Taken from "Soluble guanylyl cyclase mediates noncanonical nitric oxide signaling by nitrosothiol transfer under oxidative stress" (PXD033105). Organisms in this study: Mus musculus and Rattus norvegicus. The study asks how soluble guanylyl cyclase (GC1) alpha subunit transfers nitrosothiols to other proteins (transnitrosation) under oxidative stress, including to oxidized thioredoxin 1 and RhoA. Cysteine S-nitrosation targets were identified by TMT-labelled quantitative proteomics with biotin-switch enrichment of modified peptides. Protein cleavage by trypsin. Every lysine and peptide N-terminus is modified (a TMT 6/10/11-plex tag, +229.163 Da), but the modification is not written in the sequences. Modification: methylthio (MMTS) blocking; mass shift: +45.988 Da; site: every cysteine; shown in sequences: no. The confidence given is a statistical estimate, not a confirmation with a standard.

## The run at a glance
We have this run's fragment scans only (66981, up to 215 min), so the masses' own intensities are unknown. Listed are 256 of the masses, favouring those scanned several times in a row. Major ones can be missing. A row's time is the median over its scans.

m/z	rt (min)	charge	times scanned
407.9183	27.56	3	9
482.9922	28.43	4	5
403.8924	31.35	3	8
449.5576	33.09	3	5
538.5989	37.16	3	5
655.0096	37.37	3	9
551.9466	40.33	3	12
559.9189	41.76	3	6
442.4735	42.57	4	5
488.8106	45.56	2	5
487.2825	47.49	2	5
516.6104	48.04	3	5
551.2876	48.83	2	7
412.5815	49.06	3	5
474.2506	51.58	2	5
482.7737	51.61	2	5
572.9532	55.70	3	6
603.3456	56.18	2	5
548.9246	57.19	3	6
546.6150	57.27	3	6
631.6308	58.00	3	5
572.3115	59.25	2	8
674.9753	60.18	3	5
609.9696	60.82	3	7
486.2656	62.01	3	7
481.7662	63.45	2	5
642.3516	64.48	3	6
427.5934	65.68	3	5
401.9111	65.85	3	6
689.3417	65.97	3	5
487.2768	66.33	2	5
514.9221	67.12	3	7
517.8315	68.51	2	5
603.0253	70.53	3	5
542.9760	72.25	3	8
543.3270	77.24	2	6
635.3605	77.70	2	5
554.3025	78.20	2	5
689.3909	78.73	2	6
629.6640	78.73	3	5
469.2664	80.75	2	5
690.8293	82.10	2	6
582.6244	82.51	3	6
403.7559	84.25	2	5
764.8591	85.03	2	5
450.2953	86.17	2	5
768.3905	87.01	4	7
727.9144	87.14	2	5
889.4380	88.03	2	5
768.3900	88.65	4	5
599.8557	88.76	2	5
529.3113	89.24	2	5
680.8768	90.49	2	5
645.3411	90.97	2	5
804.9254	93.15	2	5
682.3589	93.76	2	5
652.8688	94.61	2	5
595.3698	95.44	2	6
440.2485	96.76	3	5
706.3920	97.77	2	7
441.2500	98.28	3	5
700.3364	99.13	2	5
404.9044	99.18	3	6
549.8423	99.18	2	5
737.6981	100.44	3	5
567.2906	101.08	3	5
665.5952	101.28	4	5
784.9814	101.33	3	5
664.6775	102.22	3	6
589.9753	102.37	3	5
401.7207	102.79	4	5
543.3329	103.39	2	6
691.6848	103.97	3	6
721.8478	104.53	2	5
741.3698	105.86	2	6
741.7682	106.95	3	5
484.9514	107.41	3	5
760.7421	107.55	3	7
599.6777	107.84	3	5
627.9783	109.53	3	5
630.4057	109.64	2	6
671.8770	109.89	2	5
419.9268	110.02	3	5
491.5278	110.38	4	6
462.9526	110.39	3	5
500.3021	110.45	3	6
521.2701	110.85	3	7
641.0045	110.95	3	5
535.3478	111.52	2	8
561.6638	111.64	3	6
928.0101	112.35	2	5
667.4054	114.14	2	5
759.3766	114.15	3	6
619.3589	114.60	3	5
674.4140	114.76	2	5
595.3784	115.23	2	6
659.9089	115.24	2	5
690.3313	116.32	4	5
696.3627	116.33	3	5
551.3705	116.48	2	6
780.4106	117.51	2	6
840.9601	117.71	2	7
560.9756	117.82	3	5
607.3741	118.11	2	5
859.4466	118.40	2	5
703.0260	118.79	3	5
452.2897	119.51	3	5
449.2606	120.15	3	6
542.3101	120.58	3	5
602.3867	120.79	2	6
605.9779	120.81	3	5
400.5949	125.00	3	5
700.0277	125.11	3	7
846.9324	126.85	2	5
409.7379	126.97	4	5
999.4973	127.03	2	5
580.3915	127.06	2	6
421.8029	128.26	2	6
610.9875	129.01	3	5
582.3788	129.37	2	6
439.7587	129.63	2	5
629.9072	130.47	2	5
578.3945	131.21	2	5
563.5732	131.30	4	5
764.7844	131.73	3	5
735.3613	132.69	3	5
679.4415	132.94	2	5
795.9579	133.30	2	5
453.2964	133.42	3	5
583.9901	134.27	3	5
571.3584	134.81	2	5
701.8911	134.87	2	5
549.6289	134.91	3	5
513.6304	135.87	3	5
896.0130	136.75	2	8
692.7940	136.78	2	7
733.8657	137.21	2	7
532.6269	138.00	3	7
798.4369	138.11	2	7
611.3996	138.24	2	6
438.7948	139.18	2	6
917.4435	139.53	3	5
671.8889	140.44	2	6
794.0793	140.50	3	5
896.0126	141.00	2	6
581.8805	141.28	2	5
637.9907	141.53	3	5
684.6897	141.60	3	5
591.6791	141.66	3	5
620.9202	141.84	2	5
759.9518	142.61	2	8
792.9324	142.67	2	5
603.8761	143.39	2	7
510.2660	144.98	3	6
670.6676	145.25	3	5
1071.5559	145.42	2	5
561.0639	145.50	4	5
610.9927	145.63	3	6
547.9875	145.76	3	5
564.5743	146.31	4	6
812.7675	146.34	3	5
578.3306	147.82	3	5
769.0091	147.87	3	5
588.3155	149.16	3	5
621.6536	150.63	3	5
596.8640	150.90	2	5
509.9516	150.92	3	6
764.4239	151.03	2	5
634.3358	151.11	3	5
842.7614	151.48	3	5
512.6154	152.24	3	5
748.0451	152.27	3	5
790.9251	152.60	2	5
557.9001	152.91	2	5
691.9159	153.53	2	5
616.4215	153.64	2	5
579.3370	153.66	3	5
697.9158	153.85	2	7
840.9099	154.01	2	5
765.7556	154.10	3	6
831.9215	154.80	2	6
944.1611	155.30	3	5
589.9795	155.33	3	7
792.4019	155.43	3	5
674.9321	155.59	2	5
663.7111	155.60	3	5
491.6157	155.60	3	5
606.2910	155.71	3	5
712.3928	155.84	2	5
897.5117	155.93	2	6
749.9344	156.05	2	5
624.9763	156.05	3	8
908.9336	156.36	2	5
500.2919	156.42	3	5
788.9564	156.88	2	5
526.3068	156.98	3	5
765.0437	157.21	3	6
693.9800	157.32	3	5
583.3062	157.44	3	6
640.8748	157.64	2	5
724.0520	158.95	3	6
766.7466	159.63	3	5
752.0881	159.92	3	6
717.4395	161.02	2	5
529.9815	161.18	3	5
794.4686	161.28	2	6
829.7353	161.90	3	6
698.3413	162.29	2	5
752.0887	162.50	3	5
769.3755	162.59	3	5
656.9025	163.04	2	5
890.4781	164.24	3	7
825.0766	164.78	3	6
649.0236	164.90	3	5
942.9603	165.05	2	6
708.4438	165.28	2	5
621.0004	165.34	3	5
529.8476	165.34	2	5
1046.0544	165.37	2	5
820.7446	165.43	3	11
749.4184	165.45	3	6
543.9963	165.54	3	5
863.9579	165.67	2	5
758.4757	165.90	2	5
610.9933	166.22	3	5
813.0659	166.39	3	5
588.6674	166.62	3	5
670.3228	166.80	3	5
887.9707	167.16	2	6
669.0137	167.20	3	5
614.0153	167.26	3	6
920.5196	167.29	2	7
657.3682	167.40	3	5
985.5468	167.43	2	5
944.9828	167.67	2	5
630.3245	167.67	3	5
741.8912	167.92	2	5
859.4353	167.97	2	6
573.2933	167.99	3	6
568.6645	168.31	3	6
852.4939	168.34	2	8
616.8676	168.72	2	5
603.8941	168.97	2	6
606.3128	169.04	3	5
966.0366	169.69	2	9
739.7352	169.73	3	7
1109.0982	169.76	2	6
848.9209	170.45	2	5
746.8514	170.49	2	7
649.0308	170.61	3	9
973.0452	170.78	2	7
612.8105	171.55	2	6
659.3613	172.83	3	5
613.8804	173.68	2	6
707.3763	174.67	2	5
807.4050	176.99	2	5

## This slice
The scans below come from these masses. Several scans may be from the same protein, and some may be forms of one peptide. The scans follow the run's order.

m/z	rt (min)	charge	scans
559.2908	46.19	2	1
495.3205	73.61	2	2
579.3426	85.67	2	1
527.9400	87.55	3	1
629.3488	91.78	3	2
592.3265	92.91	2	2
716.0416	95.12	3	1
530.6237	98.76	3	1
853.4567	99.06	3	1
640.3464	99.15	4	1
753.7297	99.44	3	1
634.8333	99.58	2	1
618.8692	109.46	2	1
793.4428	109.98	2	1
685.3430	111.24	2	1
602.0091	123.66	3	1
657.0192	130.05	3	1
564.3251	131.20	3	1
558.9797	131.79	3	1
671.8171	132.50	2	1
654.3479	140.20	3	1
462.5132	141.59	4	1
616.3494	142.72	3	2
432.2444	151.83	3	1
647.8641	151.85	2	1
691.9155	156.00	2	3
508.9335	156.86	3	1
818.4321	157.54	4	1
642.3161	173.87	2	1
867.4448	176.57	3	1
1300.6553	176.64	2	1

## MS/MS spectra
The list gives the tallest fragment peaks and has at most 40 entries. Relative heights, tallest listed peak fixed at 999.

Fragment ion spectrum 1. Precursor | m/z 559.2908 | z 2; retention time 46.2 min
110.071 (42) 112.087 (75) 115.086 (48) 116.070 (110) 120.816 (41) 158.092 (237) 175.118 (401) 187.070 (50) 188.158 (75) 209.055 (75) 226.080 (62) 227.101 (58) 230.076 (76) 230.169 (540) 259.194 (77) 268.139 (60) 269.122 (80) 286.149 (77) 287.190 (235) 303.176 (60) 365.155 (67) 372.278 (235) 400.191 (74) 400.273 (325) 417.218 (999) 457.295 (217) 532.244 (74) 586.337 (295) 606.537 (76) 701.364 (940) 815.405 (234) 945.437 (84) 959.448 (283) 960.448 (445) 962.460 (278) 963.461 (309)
Peptide matches:
* GLGEDNQR | 99%
Annotated peaks: 175.118 is y1 | 303.176 is y2 | 417.218 is y3 | 532.244 is y4 | 287.190 is b1 | 400.273 is b2 | 457.295 is b3 | 586.337 is b4 | 701.364 is b5 | 815.405 is b6 | 158.092 is y1-NH3 | 286.149 is y2-NH3 | 400.191 is y3-NH3 | 259.194 is a1 | 372.278 is a2 | 187.070 is internal-GE | 230.076 is internal-DN | 112.087 is Imm-R-NH3 | 230.169 is whole tag

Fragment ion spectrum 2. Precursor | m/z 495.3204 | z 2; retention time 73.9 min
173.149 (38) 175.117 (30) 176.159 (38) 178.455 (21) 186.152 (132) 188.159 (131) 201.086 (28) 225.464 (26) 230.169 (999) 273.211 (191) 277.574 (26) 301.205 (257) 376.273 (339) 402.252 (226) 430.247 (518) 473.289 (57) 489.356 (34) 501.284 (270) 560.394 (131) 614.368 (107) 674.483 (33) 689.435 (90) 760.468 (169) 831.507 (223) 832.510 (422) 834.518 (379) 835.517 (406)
Peptide matches: unassigned

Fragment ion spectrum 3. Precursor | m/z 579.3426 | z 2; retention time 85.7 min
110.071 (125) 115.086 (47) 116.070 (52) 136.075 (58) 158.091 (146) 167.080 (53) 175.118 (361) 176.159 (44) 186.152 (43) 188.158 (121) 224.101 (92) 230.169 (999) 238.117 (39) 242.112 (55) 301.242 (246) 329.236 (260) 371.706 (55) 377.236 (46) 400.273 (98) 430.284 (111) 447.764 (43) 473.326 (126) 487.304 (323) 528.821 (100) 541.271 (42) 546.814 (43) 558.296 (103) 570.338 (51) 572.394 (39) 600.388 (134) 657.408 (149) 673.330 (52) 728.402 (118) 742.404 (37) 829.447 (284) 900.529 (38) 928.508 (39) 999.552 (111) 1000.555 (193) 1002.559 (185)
Peptide matches:
* VTGIGPSAAR | 99%
Annotated peaks: 175.118 is y1 | 558.296 is y6 | 728.402 is y8 | 829.447 is y9 | 329.236 is b1 | 430.284 is b2 | 487.304 is b3 | 600.388 is b4 | 657.408 is b5 | 158.091 is y1-NH3 | 541.271 is y6-NH3 | 301.242 is a1 | 572.394 is a4 | 570.338 is precursor-H2O++ | 224.101 is internal-GPS-H2O | 242.112 is internal-GPS | 230.169 is whole tag

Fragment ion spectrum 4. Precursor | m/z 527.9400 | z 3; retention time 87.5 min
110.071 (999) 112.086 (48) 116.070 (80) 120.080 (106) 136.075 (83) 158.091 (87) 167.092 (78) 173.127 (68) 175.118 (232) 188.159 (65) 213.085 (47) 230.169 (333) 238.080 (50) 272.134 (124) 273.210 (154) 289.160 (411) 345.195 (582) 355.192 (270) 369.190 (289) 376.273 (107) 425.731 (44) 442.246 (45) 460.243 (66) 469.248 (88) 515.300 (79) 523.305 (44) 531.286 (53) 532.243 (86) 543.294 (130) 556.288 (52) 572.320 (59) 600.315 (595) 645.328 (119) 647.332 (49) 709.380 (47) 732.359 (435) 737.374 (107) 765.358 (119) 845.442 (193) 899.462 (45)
Peptide matches:
* DPTGHLSLQDNR | 99%
Annotated peaks: 175.118 is y1 | 289.160 is y2 | 532.243 is y4 | 645.328 is y5 | 732.359 is y6 | 845.442 is y7 | 345.195 is b1 | 442.246 is b2 | 543.294 is b3 | 600.315 is b4 | 737.374 is b5 | 369.190 is b5++ | 425.731 is b6++ | 469.248 is b7++ | 647.332 is b10++ | 158.091 is y1-NH3 | 272.134 is y2-NH3 | 460.243 is b7-H2O++ | 515.300 is a3 | 572.320 is a4 | 709.380 is a5 | 110.071 is Imm-H | 112.086 is Imm-R-NH3 | 230.169 is whole tag

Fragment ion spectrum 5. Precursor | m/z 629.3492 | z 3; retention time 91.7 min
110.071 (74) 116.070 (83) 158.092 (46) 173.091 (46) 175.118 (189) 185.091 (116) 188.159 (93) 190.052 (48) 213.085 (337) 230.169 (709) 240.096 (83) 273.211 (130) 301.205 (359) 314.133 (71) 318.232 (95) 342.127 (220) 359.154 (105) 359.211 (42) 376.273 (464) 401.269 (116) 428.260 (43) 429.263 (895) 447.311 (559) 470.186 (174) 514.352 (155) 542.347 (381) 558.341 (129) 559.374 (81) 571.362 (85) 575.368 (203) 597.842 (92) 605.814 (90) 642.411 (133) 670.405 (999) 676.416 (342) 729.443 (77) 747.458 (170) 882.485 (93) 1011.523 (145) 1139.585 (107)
Peptide matches:
* AQIQPDEQATQAK | 99%
Annotated peaks: 376.273 is y1 | 447.311 is y2 | 575.368 is y3 | 676.416 is y4 | 747.458 is y5 | 301.205 is b1 | 429.263 is b2 | 542.347 is b3 | 670.405 is b4 | 882.485 is b6 | 1011.523 is b7 | 1139.585 is b8 | 558.341 is y3-NH3 | 729.443 is y5-H2O | 273.211 is a1 | 401.269 is a2 | 514.352 is a3 | 642.411 is a4 | 173.091 is internal-AT | 185.091 is internal-PD-CO | 213.085 is internal-PD | 342.127 is internal-PDE | 470.186 is internal-QPDE | 230.169 is whole tag

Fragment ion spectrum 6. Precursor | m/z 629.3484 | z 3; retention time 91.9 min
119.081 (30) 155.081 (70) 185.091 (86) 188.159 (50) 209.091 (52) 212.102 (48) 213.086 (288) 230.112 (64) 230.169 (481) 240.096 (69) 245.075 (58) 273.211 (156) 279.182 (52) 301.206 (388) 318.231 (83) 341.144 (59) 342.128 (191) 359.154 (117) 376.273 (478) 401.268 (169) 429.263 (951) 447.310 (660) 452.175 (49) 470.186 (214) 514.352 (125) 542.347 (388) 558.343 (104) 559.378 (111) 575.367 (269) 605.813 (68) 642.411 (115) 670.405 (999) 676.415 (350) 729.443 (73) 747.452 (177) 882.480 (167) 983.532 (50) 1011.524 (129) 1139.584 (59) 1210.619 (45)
Same precursor as scan 5 and at about the same time. The peaks in common include that scan's b6, b7, b8, y1, y2, y3, y4 and y5.
Peptide matches:
* AQIQPDEQATQAK | 99%
Annotated peaks: 376.273 is y1 | 447.310 is y2 | 575.367 is y3 | 676.415 is y4 | 747.452 is y5 | 301.206 is b1 | 429.263 is b2 | 542.347 is b3 | 670.405 is b4 | 882.480 is b6 | 1011.524 is b7 | 1139.584 is b8 | 1210.619 is b9 | 558.343 is y3-NH3 | 729.443 is y5-H2O | 273.211 is a1 | 401.268 is a2 | 514.352 is a3 | 642.411 is a4 | 983.532 is a7 | 185.091 is internal-PD-CO | 212.102 is internal-TQ-H2O | 213.086 is internal-PD | 230.112 is internal-TQ | 245.075 is internal-DE | 341.144 is internal-QPD | 342.128 is internal-PDE | 470.186 is internal-QPDE | 230.169 is whole tag

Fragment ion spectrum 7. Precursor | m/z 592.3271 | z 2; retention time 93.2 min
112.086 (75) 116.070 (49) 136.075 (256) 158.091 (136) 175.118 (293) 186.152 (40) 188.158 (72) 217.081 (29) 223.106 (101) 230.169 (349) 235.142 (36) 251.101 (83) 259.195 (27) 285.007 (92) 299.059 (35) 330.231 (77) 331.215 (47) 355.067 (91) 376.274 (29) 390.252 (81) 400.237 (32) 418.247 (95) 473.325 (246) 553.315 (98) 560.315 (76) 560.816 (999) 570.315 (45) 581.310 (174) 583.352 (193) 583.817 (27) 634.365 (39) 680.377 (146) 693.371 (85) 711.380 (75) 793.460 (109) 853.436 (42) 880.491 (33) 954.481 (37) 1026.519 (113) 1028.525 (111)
Peptide matches:
* TSYVLSER | 99%
Annotated peaks: 175.118 is y1 | 853.436 is y7 | 331.215 is b1 | 418.247 is b2 | 581.310 is b3 | 680.377 is b4 | 793.460 is b5 | 880.491 is b6 | 158.091 is y1-NH3 | 400.237 is b2-H2O | 390.252 is a2 | 553.315 is a3 | 583.817 is precursor-NH3++ | 112.086 is Imm-R-NH3 | 136.075 is Imm-Y | 230.169 is whole tag

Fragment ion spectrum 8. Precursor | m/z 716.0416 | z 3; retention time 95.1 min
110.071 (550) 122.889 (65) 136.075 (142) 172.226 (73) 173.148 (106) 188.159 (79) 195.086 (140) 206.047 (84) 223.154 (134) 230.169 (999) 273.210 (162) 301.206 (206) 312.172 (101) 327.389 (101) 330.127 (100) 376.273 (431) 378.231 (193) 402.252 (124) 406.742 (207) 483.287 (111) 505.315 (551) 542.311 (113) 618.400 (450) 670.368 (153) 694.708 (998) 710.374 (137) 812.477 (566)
Peptide matches:
* ATM[+15.9949]GQAEEATVGHIEK | 99%
Annotated peaks: 376.273 is y1 | 505.315 is y2 | 618.400 is y3 | 378.231 is y4++ | 812.477 is y5 | 406.742 is y5++ | 301.206 is b1 | 402.252 is b2 | 542.311 is b4-CH4SO | 670.368 is b5-CH4SO | 273.210 is a1 | 694.708 is precursor-CH4SO+++ | 195.086 is internal-GH | 330.127 is internal-AEE | 110.071 is Imm-H | 230.169 is whole tag

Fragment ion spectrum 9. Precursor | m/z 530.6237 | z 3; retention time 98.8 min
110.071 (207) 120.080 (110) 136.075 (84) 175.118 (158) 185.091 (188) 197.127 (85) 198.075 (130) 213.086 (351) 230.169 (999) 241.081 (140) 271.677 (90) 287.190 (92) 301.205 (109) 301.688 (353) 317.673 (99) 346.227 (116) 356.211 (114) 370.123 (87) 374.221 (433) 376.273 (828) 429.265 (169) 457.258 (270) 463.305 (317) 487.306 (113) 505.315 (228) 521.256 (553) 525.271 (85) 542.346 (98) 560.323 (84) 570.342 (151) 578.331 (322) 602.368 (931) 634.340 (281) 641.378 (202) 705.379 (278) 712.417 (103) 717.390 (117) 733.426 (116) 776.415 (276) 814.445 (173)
Peptide matches:
* GSM[+15.9949]IAAPDPEK | 99%
Annotated peaks: 376.273 is y1 | 505.315 is y2 | 602.368 is y3 | 301.688 is y3++ | 717.390 is y4 | 814.445 is y5 | 287.190 is b1 | 374.221 is b2 | 521.256 is b3 | 634.340 is b4 | 705.379 is b5 | 776.415 is b6 | 487.306 is y2-H2O | 356.211 is b2-H2O | 457.258 is b3-CH4SO | 570.342 is b4-CH4SO | 641.378 is b5-CH4SO | 712.417 is b6-CH4SO | 346.227 is a2 | 185.091 is internal-PD-CO | 213.086 is internal-PD | 230.169 is whole tag

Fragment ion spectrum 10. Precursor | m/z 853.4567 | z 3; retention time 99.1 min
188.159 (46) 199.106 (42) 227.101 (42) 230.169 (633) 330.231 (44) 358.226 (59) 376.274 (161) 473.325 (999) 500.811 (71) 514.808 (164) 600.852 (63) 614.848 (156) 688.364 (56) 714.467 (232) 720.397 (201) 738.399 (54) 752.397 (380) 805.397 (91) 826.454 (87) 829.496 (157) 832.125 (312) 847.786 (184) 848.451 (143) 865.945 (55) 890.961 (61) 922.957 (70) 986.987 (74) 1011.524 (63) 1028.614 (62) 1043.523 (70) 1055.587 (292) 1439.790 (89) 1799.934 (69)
Peptide matches:
* QKPSEAEM[+15.9949]QPEDGALPK | 99%
Annotated peaks: 376.274 is y1 | 473.325 is y2 | 714.467 is y5 | 829.496 is y6 | 1055.587 is y8 | 358.226 is b1 | 1028.614 is b5 | 514.808 is b5++ | 614.848 is b7++ | 688.364 is b8++ | 752.397 is b9++ | 922.957 is b12++ | 986.987 is b14++ | 1043.523 is b15++ | 1439.790 is b9-CH4SO | 330.231 is a1 | 832.125 is precursor-CH4SO+++ | 847.786 is precursor-NH3+++ | 199.106 is internal-PE-CO | 227.101 is internal-PE | 230.169 is whole tag

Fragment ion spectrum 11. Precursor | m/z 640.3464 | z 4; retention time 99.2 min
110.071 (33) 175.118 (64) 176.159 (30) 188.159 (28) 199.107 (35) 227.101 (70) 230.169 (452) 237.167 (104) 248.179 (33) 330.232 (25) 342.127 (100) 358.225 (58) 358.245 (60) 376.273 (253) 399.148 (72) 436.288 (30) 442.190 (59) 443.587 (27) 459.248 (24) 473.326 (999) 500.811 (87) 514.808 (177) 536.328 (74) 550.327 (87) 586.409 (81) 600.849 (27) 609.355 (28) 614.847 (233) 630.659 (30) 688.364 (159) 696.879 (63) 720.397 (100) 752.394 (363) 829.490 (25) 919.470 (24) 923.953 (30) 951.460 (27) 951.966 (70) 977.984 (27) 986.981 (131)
The same neutral mass as scan 10, at another charge and at about the same time. The peaks in common include that scan's b5++, b7++, b8++, b9++, b14++, y1, y2 and y6.
Peptide matches:
* QKPSEAEM[+15.9949]QPEDGALPK | 99%
Annotated peaks: 376.273 is y1 | 473.326 is y2 | 237.167 is y2++ | 586.409 is y3 | 829.490 is y6 | 358.225 is b1 | 358.245 is b2++ | 514.808 is b5++ | 550.327 is b6++ | 614.847 is b7++ | 688.364 is b8++ | 752.394 is b9++ | 951.460 is b13++ | 986.981 is b14++ | 977.984 is b14-H2O++ | 330.232 is a1 | 199.107 is internal-PE-CO | 227.101 is internal-PE | 342.127 is internal-PED | 399.148 is internal-PEDG | 230.169 is whole tag

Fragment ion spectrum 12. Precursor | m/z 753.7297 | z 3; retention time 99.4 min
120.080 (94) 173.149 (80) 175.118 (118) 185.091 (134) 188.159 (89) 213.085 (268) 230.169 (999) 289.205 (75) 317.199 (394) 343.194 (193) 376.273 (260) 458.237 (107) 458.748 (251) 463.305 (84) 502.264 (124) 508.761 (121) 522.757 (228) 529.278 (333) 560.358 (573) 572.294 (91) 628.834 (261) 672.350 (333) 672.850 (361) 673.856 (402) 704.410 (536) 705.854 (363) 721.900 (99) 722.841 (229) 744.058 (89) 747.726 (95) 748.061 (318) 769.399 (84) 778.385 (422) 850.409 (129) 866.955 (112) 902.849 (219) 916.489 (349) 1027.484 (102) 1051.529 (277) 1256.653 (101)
Peptide matches:
* SPDRTEEVLSPDGSPSK | 99%
Annotated peaks: 376.273 is y1 | 463.305 is y2 | 560.358 is y3 | 704.410 is y5 | 916.489 is y7 | 458.748 is y7++ | 502.264 is y8++ | 317.199 is b1 | 529.278 is b3 | 343.194 is b4++ | 458.237 is b6++ | 522.757 is b7++ | 572.294 is b8++ | 1256.653 is b9 | 628.834 is b9++ | 672.350 is b10++ | 778.385 is b12++ | 850.409 is b14++ | 769.399 is b5-NH3 | 1027.484 is b7-NH3 | 289.205 is a1 | 747.726 is precursor-H2O+++ | 748.061 is precursor-NH3+++ | 185.091 is internal-SP | 213.085 is internal-PD | 230.169 is whole tag | 672.850 is b10++ 13C

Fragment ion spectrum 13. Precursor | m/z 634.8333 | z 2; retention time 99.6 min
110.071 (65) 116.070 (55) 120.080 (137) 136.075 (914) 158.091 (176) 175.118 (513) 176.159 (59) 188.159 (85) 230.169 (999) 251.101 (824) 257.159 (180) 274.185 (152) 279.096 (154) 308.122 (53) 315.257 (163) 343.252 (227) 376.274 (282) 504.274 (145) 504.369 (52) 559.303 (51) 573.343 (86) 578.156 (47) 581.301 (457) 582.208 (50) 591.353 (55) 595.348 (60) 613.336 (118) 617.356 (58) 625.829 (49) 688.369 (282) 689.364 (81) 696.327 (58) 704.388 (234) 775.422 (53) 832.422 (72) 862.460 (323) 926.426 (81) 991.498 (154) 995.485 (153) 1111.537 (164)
Peptide matches:
* LTEDSGYVR | 99%
Annotated peaks: 175.118 is y1 | 274.185 is y2 | 581.301 is y5 | 696.327 is y6 | 926.426 is y8 | 343.252 is b1 | 573.343 is b3 | 688.369 is b4 | 832.422 is b6 | 995.485 is b7 | 158.091 is y1-NH3 | 257.159 is y2-NH3 | 315.257 is a1 | 625.829 is precursor-H2O++ | 308.122 is internal-SGY | 136.075 is Imm-Y | 230.169 is whole tag

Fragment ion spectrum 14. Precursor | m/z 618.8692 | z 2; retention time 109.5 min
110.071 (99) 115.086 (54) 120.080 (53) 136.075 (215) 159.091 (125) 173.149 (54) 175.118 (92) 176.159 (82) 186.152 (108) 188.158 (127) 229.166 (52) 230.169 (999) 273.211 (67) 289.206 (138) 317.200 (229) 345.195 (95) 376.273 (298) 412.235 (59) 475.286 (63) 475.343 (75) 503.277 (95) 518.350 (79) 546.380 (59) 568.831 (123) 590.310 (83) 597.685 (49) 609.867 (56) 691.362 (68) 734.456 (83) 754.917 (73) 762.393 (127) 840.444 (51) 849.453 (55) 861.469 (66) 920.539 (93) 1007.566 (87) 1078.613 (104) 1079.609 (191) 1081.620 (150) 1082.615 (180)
Peptide matches:
* SWSTAVK | 99%
Annotated peaks: 376.273 is y1 | 475.343 is y2 | 546.380 is y3 | 734.456 is y5 | 920.539 is y6 | 317.200 is b1 | 503.277 is b2 | 590.310 is b3 | 691.362 is b4 | 762.393 is b5 | 861.469 is b6 | 289.206 is a1 | 475.286 is a2 | 609.867 is precursor-H2O++ | 159.091 is Imm-W | 230.169 is whole tag

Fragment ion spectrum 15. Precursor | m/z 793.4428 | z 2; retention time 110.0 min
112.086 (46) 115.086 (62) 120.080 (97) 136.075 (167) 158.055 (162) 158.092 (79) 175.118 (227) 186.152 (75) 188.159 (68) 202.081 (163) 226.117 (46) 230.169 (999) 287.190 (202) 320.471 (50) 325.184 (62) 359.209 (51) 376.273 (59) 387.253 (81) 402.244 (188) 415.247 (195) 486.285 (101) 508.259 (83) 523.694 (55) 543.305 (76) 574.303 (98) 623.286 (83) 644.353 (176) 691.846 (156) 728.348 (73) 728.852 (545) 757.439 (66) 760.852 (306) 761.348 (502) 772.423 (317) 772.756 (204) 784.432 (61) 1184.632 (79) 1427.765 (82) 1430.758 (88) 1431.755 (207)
Peptide matches:
* GQAGTLAVGAEGGLR | 99%
Annotated peaks: 175.118 is y1 | 402.244 is y4 | 287.190 is b1 | 415.247 is b2 | 486.285 is b3 | 543.305 is b4 | 644.353 is b5 | 757.439 is b6 | 1184.632 is b11 | 158.092 is y1-NH3 | 387.253 is a2 | 784.432 is precursor-H2O++ | 112.086 is Imm-R-NH3 | 230.169 is whole tag

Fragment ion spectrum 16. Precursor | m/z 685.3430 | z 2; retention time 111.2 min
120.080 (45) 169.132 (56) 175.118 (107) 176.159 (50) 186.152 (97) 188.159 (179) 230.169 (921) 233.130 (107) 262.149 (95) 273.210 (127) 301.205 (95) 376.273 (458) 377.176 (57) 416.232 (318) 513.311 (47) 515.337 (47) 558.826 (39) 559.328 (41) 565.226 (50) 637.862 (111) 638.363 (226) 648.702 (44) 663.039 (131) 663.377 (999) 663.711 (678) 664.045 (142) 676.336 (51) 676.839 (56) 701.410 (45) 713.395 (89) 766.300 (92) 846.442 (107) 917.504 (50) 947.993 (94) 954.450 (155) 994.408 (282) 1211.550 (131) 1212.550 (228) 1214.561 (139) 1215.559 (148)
Peptide matches:
* ADCSNIDK | 98%
Annotated peaks: 376.273 is y1 | 954.450 is y6 | 301.205 is b1 | 416.232 is b2 | 565.226 is b3 | 766.300 is b5 | 994.408 is b7 | 273.210 is a1 | 676.336 is precursor-H2O++ | 230.169 is whole tag | 676.839 is precursor-H2O++ 13C

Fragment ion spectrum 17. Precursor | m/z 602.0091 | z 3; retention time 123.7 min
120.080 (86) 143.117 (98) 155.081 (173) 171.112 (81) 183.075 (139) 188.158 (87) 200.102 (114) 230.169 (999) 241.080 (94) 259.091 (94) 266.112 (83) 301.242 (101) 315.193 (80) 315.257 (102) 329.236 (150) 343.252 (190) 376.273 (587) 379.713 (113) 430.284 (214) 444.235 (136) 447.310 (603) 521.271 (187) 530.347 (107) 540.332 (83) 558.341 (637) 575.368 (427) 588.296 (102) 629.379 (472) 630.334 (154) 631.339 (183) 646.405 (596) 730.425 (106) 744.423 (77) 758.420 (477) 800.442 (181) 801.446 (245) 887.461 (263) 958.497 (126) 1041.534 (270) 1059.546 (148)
Peptide matches:
* LSQAEEATVAQAK | 99%
Annotated peaks: 376.273 is y1 | 447.310 is y2 | 575.368 is y3 | 646.405 is y4 | 343.252 is b1 | 430.284 is b2 | 558.341 is b3 | 629.379 is b4 | 758.420 is b5 | 887.461 is b6 | 958.497 is b7 | 1059.546 is b8 | 315.193 is y4-NH3++ | 540.332 is b3-H2O | 1041.534 is b8-H2O | 315.257 is a1 | 530.347 is a3 | 730.425 is a5 | 143.117 is internal-VA-CO | 171.112 is internal-VA | 200.102 is internal-QA | 241.080 is internal-EE-H2O | 259.091 is internal-EE | 230.169 is whole tag

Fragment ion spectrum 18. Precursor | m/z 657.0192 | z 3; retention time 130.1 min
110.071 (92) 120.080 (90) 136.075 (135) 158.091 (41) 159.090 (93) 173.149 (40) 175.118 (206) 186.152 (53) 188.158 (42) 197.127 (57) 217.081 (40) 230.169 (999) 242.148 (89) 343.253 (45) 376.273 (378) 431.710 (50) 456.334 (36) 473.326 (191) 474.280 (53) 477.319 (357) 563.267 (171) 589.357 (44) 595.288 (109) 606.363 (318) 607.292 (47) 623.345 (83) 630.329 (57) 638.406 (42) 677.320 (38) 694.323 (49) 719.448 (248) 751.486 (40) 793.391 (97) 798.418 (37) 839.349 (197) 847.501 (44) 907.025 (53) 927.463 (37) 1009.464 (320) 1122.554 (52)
Peptide matches:
* M[+15.9949]ETSVSEIQIETK | 99%
Annotated peaks: 376.273 is y1 | 477.319 is y2 | 606.363 is y3 | 719.448 is y4 | 847.501 is y5 | 607.292 is b3 | 694.323 is b4 | 793.391 is b5 | 1009.464 is b7 | 1122.554 is b8 | 630.329 is b4-CH4SO | 230.169 is whole tag

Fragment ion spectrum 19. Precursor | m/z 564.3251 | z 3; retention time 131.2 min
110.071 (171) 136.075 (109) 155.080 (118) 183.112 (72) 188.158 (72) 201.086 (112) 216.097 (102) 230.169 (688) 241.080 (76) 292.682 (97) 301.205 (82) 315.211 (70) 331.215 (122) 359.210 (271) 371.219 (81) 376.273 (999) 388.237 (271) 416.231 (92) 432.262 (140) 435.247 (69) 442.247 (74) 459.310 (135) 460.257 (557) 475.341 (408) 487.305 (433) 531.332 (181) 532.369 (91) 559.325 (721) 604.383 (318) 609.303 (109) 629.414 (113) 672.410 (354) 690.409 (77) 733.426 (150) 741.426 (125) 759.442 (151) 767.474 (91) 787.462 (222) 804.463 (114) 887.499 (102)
Peptide matches:
* ETVLSQAEEVK | 99%
Annotated peaks: 376.273 is y1 | 475.341 is y2 | 604.383 is y3 | 733.426 is y4 | 804.463 is y5 | 359.210 is b1 | 460.257 is b2 | 559.325 is b3 | 672.410 is b4 | 759.442 is b5 | 887.499 is b6 | 442.247 is b2-H2O | 741.426 is b5-H2O | 331.215 is a1 | 432.262 is a2 | 531.332 is a3 | 201.086 is internal-AE | 216.097 is internal-SQ | 230.169 is whole tag

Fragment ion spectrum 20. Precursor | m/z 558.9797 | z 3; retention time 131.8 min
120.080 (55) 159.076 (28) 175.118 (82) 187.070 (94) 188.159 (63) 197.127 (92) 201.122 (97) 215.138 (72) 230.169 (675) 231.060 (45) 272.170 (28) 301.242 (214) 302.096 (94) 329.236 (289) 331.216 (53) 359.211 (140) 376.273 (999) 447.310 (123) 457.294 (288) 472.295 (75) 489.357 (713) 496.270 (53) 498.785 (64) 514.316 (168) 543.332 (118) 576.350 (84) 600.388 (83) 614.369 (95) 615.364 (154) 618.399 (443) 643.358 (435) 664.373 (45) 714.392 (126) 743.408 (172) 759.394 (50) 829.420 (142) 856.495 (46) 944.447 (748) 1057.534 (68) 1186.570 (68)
Peptide matches:
* VQGEADDLEIK | 99%
Annotated peaks: 376.273 is y1 | 489.357 is y2 | 618.399 is y3 | 329.236 is b1 | 457.294 is b2 | 514.316 is b3 | 643.358 is b4 | 714.392 is b5 | 829.420 is b6 | 944.447 is b7 | 1057.534 is b8 | 1186.570 is b9 | 600.388 is y3-H2O | 301.242 is a1 | 615.364 is a4 | 159.076 is internal-GE-CO | 187.070 is internal-GE | 231.060 is internal-DD | 302.096 is internal-ADD | 230.169 is whole tag

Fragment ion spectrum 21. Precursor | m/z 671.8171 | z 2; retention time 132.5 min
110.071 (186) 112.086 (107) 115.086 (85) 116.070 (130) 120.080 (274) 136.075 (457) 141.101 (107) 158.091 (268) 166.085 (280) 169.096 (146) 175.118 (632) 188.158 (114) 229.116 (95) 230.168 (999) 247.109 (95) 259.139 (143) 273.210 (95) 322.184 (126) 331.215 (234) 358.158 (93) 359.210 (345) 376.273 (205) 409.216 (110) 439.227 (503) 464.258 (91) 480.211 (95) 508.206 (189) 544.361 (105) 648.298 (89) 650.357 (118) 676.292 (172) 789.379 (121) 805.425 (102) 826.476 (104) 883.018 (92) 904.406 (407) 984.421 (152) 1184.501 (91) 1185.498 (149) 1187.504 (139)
Peptide matches:
* ECPAIDYTR | 99%
Annotated peaks: 175.118 is y1 | 439.227 is y3 | 984.421 is y8 | 359.210 is b1 | 508.206 is b2 | 676.292 is b4 | 789.379 is b5 | 904.406 is b6 | 158.091 is y1-NH3 | 259.139 is y2-NH3 | 409.216 is y7-H2O++ | 331.215 is a1 | 480.211 is a2 | 648.298 is a4 | 141.101 is internal-PA-CO | 169.096 is internal-PA | 229.116 is internal-ID | 112.086 is Imm-R-NH3 | 136.075 is Imm-Y | 230.168 is whole tag

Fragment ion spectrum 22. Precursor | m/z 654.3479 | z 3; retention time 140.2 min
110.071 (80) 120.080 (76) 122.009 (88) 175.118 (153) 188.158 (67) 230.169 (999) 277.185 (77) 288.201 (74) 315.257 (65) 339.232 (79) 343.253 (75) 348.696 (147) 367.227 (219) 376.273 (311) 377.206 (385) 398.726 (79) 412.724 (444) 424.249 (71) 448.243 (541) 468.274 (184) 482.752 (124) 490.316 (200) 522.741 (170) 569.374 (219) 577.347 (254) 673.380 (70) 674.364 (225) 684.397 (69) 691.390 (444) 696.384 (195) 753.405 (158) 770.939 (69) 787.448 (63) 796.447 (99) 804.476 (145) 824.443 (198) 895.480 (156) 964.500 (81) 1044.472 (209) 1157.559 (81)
Peptide matches:
* HTLDGAACLLNSNK | 99%
Annotated peaks: 376.273 is y1 | 490.316 is y2 | 577.347 is y3 | 691.390 is y4 | 804.476 is y5 | 367.227 is b1 | 468.274 is b2 | 696.384 is b4 | 348.696 is b4++ | 753.405 is b5 | 377.206 is b5++ | 824.443 is b6 | 412.724 is b6++ | 895.480 is b7 | 448.243 is b7++ | 1044.472 is b8 | 522.741 is b8++ | 1157.559 is b9 | 673.380 is y4-H2O | 674.364 is y4-NH3 | 787.448 is y5-NH3 | 339.232 is a1 | 796.447 is a6 | 110.071 is Imm-H | 230.169 is whole tag

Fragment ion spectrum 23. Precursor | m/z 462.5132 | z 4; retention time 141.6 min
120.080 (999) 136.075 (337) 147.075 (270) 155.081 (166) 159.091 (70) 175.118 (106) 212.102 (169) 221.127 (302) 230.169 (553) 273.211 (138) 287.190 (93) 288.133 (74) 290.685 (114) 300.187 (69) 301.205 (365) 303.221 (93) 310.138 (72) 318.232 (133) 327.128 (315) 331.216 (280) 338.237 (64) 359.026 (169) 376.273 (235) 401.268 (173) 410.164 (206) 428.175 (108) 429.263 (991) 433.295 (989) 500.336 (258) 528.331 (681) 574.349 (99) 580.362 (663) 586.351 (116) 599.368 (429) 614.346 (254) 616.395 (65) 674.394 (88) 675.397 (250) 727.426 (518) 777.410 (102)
Peptide matches:
* AQVAQPGGDTIFGK | 99%
Annotated peaks: 376.273 is y1 | 433.295 is y2 | 580.362 is y3 | 290.685 is y3++ | 301.205 is b1 | 429.263 is b2 | 528.331 is b3 | 599.368 is b4 | 727.426 is b5 | 273.211 is a1 | 401.268 is a2 | 500.336 is a3 | 155.081 is internal-PG | 212.102 is internal-PGG | 327.128 is internal-PGGD | 428.175 is internal-PGGDT | 120.080 is Imm-F | 230.169 is whole tag

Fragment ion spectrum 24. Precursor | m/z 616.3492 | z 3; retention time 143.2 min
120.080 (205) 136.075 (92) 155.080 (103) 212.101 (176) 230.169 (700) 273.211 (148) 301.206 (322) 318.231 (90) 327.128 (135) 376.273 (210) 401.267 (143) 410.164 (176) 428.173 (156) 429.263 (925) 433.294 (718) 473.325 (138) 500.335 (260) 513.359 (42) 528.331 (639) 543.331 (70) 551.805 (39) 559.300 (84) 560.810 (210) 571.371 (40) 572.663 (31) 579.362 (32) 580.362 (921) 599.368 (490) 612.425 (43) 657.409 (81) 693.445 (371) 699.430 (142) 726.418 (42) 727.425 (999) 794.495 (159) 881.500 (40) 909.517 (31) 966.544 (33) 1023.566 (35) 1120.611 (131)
Same neutral mass as scan 23, in a different charge state, but 2 min later. Shared peaks include that scan's b1, b2, b3, b4, b5, y1, y2 and y3.
Peptide matches:
* AQVAQPGGDTIFGK | 99%
Annotated peaks: 376.273 is y1 | 433.294 is y2 | 580.362 is y3 | 693.445 is y4 | 794.495 is y5 | 909.517 is y6 | 966.544 is y7 | 1023.566 is y8 | 1120.611 is y9 | 560.810 is y9++ | 301.206 is b1 | 429.263 is b2 | 528.331 is b3 | 599.368 is b4 | 727.425 is b5 | 881.500 is b7 | 551.805 is y9-H2O++ | 273.211 is a1 | 401.267 is a2 | 500.335 is a3 | 571.371 is a4 | 699.430 is a5 | 155.080 is internal-PG | 212.101 is internal-PGG | 327.128 is internal-PGGD | 428.173 is internal-PGGDT | 120.080 is Imm-F | 230.169 is whole tag

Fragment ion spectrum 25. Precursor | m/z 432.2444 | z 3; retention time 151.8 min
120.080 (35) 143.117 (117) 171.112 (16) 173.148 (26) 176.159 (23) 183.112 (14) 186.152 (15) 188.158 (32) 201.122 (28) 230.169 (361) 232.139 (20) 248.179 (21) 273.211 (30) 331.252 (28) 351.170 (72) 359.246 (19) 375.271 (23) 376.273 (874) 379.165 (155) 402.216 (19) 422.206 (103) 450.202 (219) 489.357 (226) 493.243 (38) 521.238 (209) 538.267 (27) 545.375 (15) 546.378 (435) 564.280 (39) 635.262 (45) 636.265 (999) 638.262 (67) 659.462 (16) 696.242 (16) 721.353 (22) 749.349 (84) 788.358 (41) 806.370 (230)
Peptide matches:
* CAADLGLK | 99%
Annotated peaks: 376.273 is y1 | 489.357 is y2 | 546.378 is y3 | 659.462 is y4 | 379.165 is b1 | 450.202 is b2 | 521.238 is b3 | 636.265 is b4 | 749.349 is b5 | 806.370 is b6 | 359.246 is y1-NH3 | 788.358 is b6-H2O | 351.170 is a1 | 422.206 is a2 | 493.243 is a3 | 721.353 is a5 | 143.117 is internal-LG-CO | 171.112 is internal-LG | 230.169 is whole tag

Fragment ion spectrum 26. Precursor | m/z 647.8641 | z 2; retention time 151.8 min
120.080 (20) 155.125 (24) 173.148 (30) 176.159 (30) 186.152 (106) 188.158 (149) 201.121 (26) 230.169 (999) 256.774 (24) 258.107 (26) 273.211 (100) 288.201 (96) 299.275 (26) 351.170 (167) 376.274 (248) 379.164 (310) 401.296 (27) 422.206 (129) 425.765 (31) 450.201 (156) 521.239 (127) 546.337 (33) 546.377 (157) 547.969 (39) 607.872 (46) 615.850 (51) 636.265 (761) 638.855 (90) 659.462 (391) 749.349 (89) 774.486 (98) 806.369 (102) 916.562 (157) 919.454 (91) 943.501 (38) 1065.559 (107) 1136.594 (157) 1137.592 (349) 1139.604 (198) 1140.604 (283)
Same neutral mass as scan 25, at another charge and at about the same time. Recurring here: that scan's b2, b3, b4, b5, b6, y1, y3 and y4.
Peptide matches:
* CAADLGLK | 99%
Annotated peaks: 376.274 is y1 | 546.377 is y3 | 659.462 is y4 | 774.486 is y5 | 916.562 is y7 | 379.164 is b1 | 450.201 is b2 | 521.239 is b3 | 636.265 is b4 | 749.349 is b5 | 806.369 is b6 | 919.454 is b7 | 351.170 is a1 | 422.206 is a2 | 638.855 is precursor-H2O++ | 258.107 is internal-AAD | 230.169 is whole tag

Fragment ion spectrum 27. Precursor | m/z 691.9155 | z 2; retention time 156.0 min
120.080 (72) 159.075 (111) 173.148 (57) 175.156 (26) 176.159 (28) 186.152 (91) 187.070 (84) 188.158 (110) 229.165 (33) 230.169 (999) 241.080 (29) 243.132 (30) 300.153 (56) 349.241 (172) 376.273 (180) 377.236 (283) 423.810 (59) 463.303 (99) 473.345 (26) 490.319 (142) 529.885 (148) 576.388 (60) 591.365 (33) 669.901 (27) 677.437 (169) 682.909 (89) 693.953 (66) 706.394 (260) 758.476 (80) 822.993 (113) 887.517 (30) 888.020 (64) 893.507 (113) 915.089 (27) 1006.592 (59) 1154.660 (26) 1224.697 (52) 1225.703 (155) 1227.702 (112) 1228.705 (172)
Peptide matches:
* FITDTLSK | 99%
Annotated peaks: 376.273 is y1 | 463.303 is y2 | 576.388 is y3 | 677.437 is y4 | 893.507 is y6 | 1006.592 is y7 | 377.236 is b1 | 490.319 is b2 | 591.365 is b3 | 706.394 is b4 | 349.241 is a1 | 682.909 is precursor-H2O++ | 120.080 is Imm-F | 230.169 is whole tag

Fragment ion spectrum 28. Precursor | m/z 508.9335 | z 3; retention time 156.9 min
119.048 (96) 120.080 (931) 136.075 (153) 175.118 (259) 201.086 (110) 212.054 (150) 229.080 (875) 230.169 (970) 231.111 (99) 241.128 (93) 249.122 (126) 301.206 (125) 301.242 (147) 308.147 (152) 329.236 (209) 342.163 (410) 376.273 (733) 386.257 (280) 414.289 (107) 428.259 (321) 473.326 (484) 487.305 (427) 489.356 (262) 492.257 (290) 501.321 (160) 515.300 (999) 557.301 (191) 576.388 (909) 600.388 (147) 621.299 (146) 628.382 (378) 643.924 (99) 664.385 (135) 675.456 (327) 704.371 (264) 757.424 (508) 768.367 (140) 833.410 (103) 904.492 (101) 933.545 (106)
Peptide matches:
* VGEIEFEGLM[+15.9949]R | 99%
Annotated peaks: 175.118 is y1 | 492.257 is y4 | 621.299 is y5 | 768.367 is y6 | 329.236 is b1 | 386.257 is b2 | 515.300 is b3 | 628.382 is b4 | 757.424 is b5 | 904.492 is b6 | 428.259 is y4-CH4SO | 557.301 is y5-CH4SO | 704.371 is y6-CH4SO | 833.410 is y7-CH4SO | 301.242 is a1 | 487.305 is a3 | 600.388 is a4 | 120.080 is Imm-F | 230.169 is whole tag

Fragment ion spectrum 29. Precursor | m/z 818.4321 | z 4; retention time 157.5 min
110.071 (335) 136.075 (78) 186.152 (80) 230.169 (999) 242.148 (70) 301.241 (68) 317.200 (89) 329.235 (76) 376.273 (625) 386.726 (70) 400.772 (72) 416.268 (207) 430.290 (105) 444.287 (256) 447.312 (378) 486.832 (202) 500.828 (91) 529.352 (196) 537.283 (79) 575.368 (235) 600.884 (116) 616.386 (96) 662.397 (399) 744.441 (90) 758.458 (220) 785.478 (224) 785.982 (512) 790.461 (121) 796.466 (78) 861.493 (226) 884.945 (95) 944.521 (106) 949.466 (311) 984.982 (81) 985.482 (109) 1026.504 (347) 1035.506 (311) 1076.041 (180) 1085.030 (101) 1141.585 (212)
Peptide matches:
* SVLSQAEEATVGHTEEATVIQAQSQAK | 99%
Annotated peaks: 376.273 is y1 | 447.312 is y2 | 575.368 is y3 | 662.397 is y4 | 790.461 is y5 | 861.493 is y6 | 317.200 is b1 | 416.268 is b2 | 529.352 is b3 | 616.386 is b4 | 744.441 is b5 | 944.521 is b7 | 884.945 is b15++ | 949.466 is b16++ | 984.982 is b17++ | 1035.506 is b18++ | 1085.030 is b19++ | 1141.585 is b20++ | 386.726 is y5-H2O++ | 1026.504 is b18-H2O++ | 1076.041 is b19-H2O++ | 242.148 is internal-IQ | 110.071 is Imm-H | 230.169 is whole tag | 985.482 is b17++ 13C

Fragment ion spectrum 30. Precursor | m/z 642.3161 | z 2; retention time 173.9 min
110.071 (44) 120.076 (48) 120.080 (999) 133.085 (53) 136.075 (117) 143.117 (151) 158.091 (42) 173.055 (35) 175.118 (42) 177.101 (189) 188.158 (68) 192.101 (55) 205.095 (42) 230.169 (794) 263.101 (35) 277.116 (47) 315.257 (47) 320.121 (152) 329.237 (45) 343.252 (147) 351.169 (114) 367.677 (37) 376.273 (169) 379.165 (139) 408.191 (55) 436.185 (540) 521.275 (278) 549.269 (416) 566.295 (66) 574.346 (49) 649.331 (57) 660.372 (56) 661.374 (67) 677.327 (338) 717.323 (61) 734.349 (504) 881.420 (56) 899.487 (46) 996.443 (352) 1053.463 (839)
Peptide matches:
* CGLQGFDGIV | 99%
Annotated peaks: 379.165 is b1 | 436.185 is b2 | 549.269 is b3 | 677.327 is b4 | 734.349 is b5 | 881.420 is b6 | 996.443 is b7 | 1053.463 is b8 | 717.323 is b5-NH3 | 351.169 is a1 | 408.191 is a2 | 521.275 is a3 | 649.331 is a4 | 173.055 is internal-DG | 177.101 is internal-GF-CO | 205.095 is internal-GF | 263.101 is internal-FD | 320.121 is internal-GFD | 120.080 is Imm-F | 230.169 is whole tag

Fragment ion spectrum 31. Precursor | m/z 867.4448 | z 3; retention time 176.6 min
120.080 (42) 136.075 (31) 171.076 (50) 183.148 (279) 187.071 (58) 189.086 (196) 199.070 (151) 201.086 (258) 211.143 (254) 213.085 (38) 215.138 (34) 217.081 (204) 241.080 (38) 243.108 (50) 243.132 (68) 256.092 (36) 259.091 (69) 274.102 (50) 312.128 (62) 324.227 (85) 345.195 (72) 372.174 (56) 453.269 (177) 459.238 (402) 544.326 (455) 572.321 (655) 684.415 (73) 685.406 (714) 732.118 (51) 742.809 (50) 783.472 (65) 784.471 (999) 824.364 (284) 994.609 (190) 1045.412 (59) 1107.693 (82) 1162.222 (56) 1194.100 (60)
Peptide matches:
* DNLIVPILEEEVQNSVSGESEA | 90%
Annotated peaks: 345.195 is b1 | 459.238 is b2 | 572.321 is b3 | 685.406 is b4 | 784.471 is b5 | 994.609 is b7 | 1107.693 is b8 | 201.086 is y2-H2O | 544.326 is a3 | 183.148 is internal-PI-CO | 187.071 is internal-GE | 189.086 is internal-ES-CO | 199.070 is internal-ES-H2O | 211.143 is internal-PI | 215.138 is internal-LE-CO | 217.081 is internal-ES | 241.080 is internal-EE-H2O | 243.108 is internal-QN | 243.132 is internal-LE | 256.092 is internal-SGE-H2O | 259.091 is internal-EE | 274.102 is internal-SGE | 324.227 is internal-PIL | 372.174 is internal-LEE | 453.269 is internal-PILE

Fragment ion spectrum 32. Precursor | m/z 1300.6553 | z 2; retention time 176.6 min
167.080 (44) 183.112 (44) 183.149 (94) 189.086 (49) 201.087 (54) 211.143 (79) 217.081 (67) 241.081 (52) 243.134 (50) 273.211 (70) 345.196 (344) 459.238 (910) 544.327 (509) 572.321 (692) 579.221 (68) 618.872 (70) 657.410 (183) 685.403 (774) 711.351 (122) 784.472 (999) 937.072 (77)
Same neutral mass as scan 31, in a different charge state and at about the same time. The peaks in common include that scan's b1, b2, b3, b4 and b5.
Peptide matches:
* DNLIVPILEEEVQNSVSGESEA | 90%
Annotated peaks: 579.221 is y6 | 345.196 is b1 | 459.238 is b2 | 572.321 is b3 | 685.403 is b4 | 784.472 is b5 | 201.087 is y2-H2O | 544.327 is a3 | 657.410 is a4 | 183.149 is internal-PI-CO | 189.086 is internal-ES-CO | 211.143 is internal-PI | 217.081 is internal-ES | 243.134 is internal-LE | 711.351 is internal-PILEEE

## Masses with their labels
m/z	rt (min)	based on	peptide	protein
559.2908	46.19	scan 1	GLGEDNQR	Man2c1
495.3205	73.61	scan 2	unlabelled	-
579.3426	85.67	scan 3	VTGIGPSAAR	Polb
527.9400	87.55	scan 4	DPTGHLSLQDNR	Man2c1
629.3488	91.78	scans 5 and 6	AQIQPDEQATQAK	Akap5
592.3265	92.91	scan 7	TSYVLSER	Man2c1
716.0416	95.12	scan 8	ATM[+15.9949]GQAEEATVGHIEK	Akap5
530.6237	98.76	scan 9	GSM[+15.9949]IAAPDPEK	Man2c1
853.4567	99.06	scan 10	QKPSEAEM[+15.9949]QPEDGALPK	Akap5
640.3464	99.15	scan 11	QKPSEAEM[+15.9949]QPEDGALPK	Akap5
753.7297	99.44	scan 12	SPDRTEEVLSPDGSPSK	Add3
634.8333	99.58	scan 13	LTEDSGYVR	Akap5
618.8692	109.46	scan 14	SWSTAVK	Man2c1
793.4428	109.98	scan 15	GQAGTLAVGAEGGLR	Man2c1
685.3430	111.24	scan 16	ADCSNIDK	Mob4
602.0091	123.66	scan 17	LSQAEEATVAQAK	Akap5
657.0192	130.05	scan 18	M[+15.9949]ETSVSEIQIETK	Akap5
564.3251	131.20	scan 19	ETVLSQAEEVK	Akap5
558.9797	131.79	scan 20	VQGEADDLEIK	Akap5
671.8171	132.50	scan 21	ECPAIDYTR	Mob4
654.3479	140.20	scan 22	HTLDGAACLLNSNK	Mob4
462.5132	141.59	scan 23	AQVAQPGGDTIFGK	Hint1
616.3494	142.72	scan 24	AQVAQPGGDTIFGK	Hint1
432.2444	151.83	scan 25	CAADLGLK	Hint1
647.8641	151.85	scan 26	CAADLGLK	Hint1
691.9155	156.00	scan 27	FITDTLSK	Polb
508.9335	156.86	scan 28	VGEIEFEGLM[+15.9949]R	Add3
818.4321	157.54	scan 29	SVLSQAEEATVGHTEEATVIQAQSQAK	Akap5
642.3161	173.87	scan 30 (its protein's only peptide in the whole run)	CGLQGFDGIV	Khk (rests on one peptide)
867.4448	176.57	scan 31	DNLIVPILEEEVQNSVSGESEA	Mob4
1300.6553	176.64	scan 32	DNLIVPILEEEVQNSVSGESEA	Mob4

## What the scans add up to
- Scans 1, 4, 7, 9, 14 and 15: 6 peptides of Alpha-mannosidase 2C1 (Man2c1, P21139, Rattus norvegicus). These scans cover residues 125-132, 158-168, 200-207, 278-284, 754-768 and 1007-1018 of its 1040 residues.
- Scans 3 and 27: 2 peptides of DNA polymerase beta (Polb, P06766, Rattus norvegicus). These scans cover residues 103-112 and 223-230 of its 335 residues.
- Scans 5, 6, 8, 10, 11, 13, 17, 18, 19, 20 and 29: 9 peptides of A-kinase anchor protein 5 (Akap5, P24587, Rattus norvegicus). These scans cover residues 1-13, 96-112, 138-170, 320-346, 350-373 and 412-427 of its 714 residues.
- Scans 12 and 28: 2 peptides of Gamma-adducin (Add3, Q62847, Rattus norvegicus). These scans cover residues 366-376 and 663-679 of its 705 residues.
- Scans 16, 21, 22, 31 and 32: 4 peptides of MOB-like protein phocein (Mob4, Q9QYW3, Rattus norvegicus). These scans cover residues 49-56, 118-140 and 204-225 of its 225 residues.
- Scans 23, 24, 25 and 26: 2 peptides of Adenosine 5'-monophosphoramidase HINT1 (Hint1, P62959, Rattus norvegicus). These scans cover residues 8-21 and 84-91 of its 126 residues.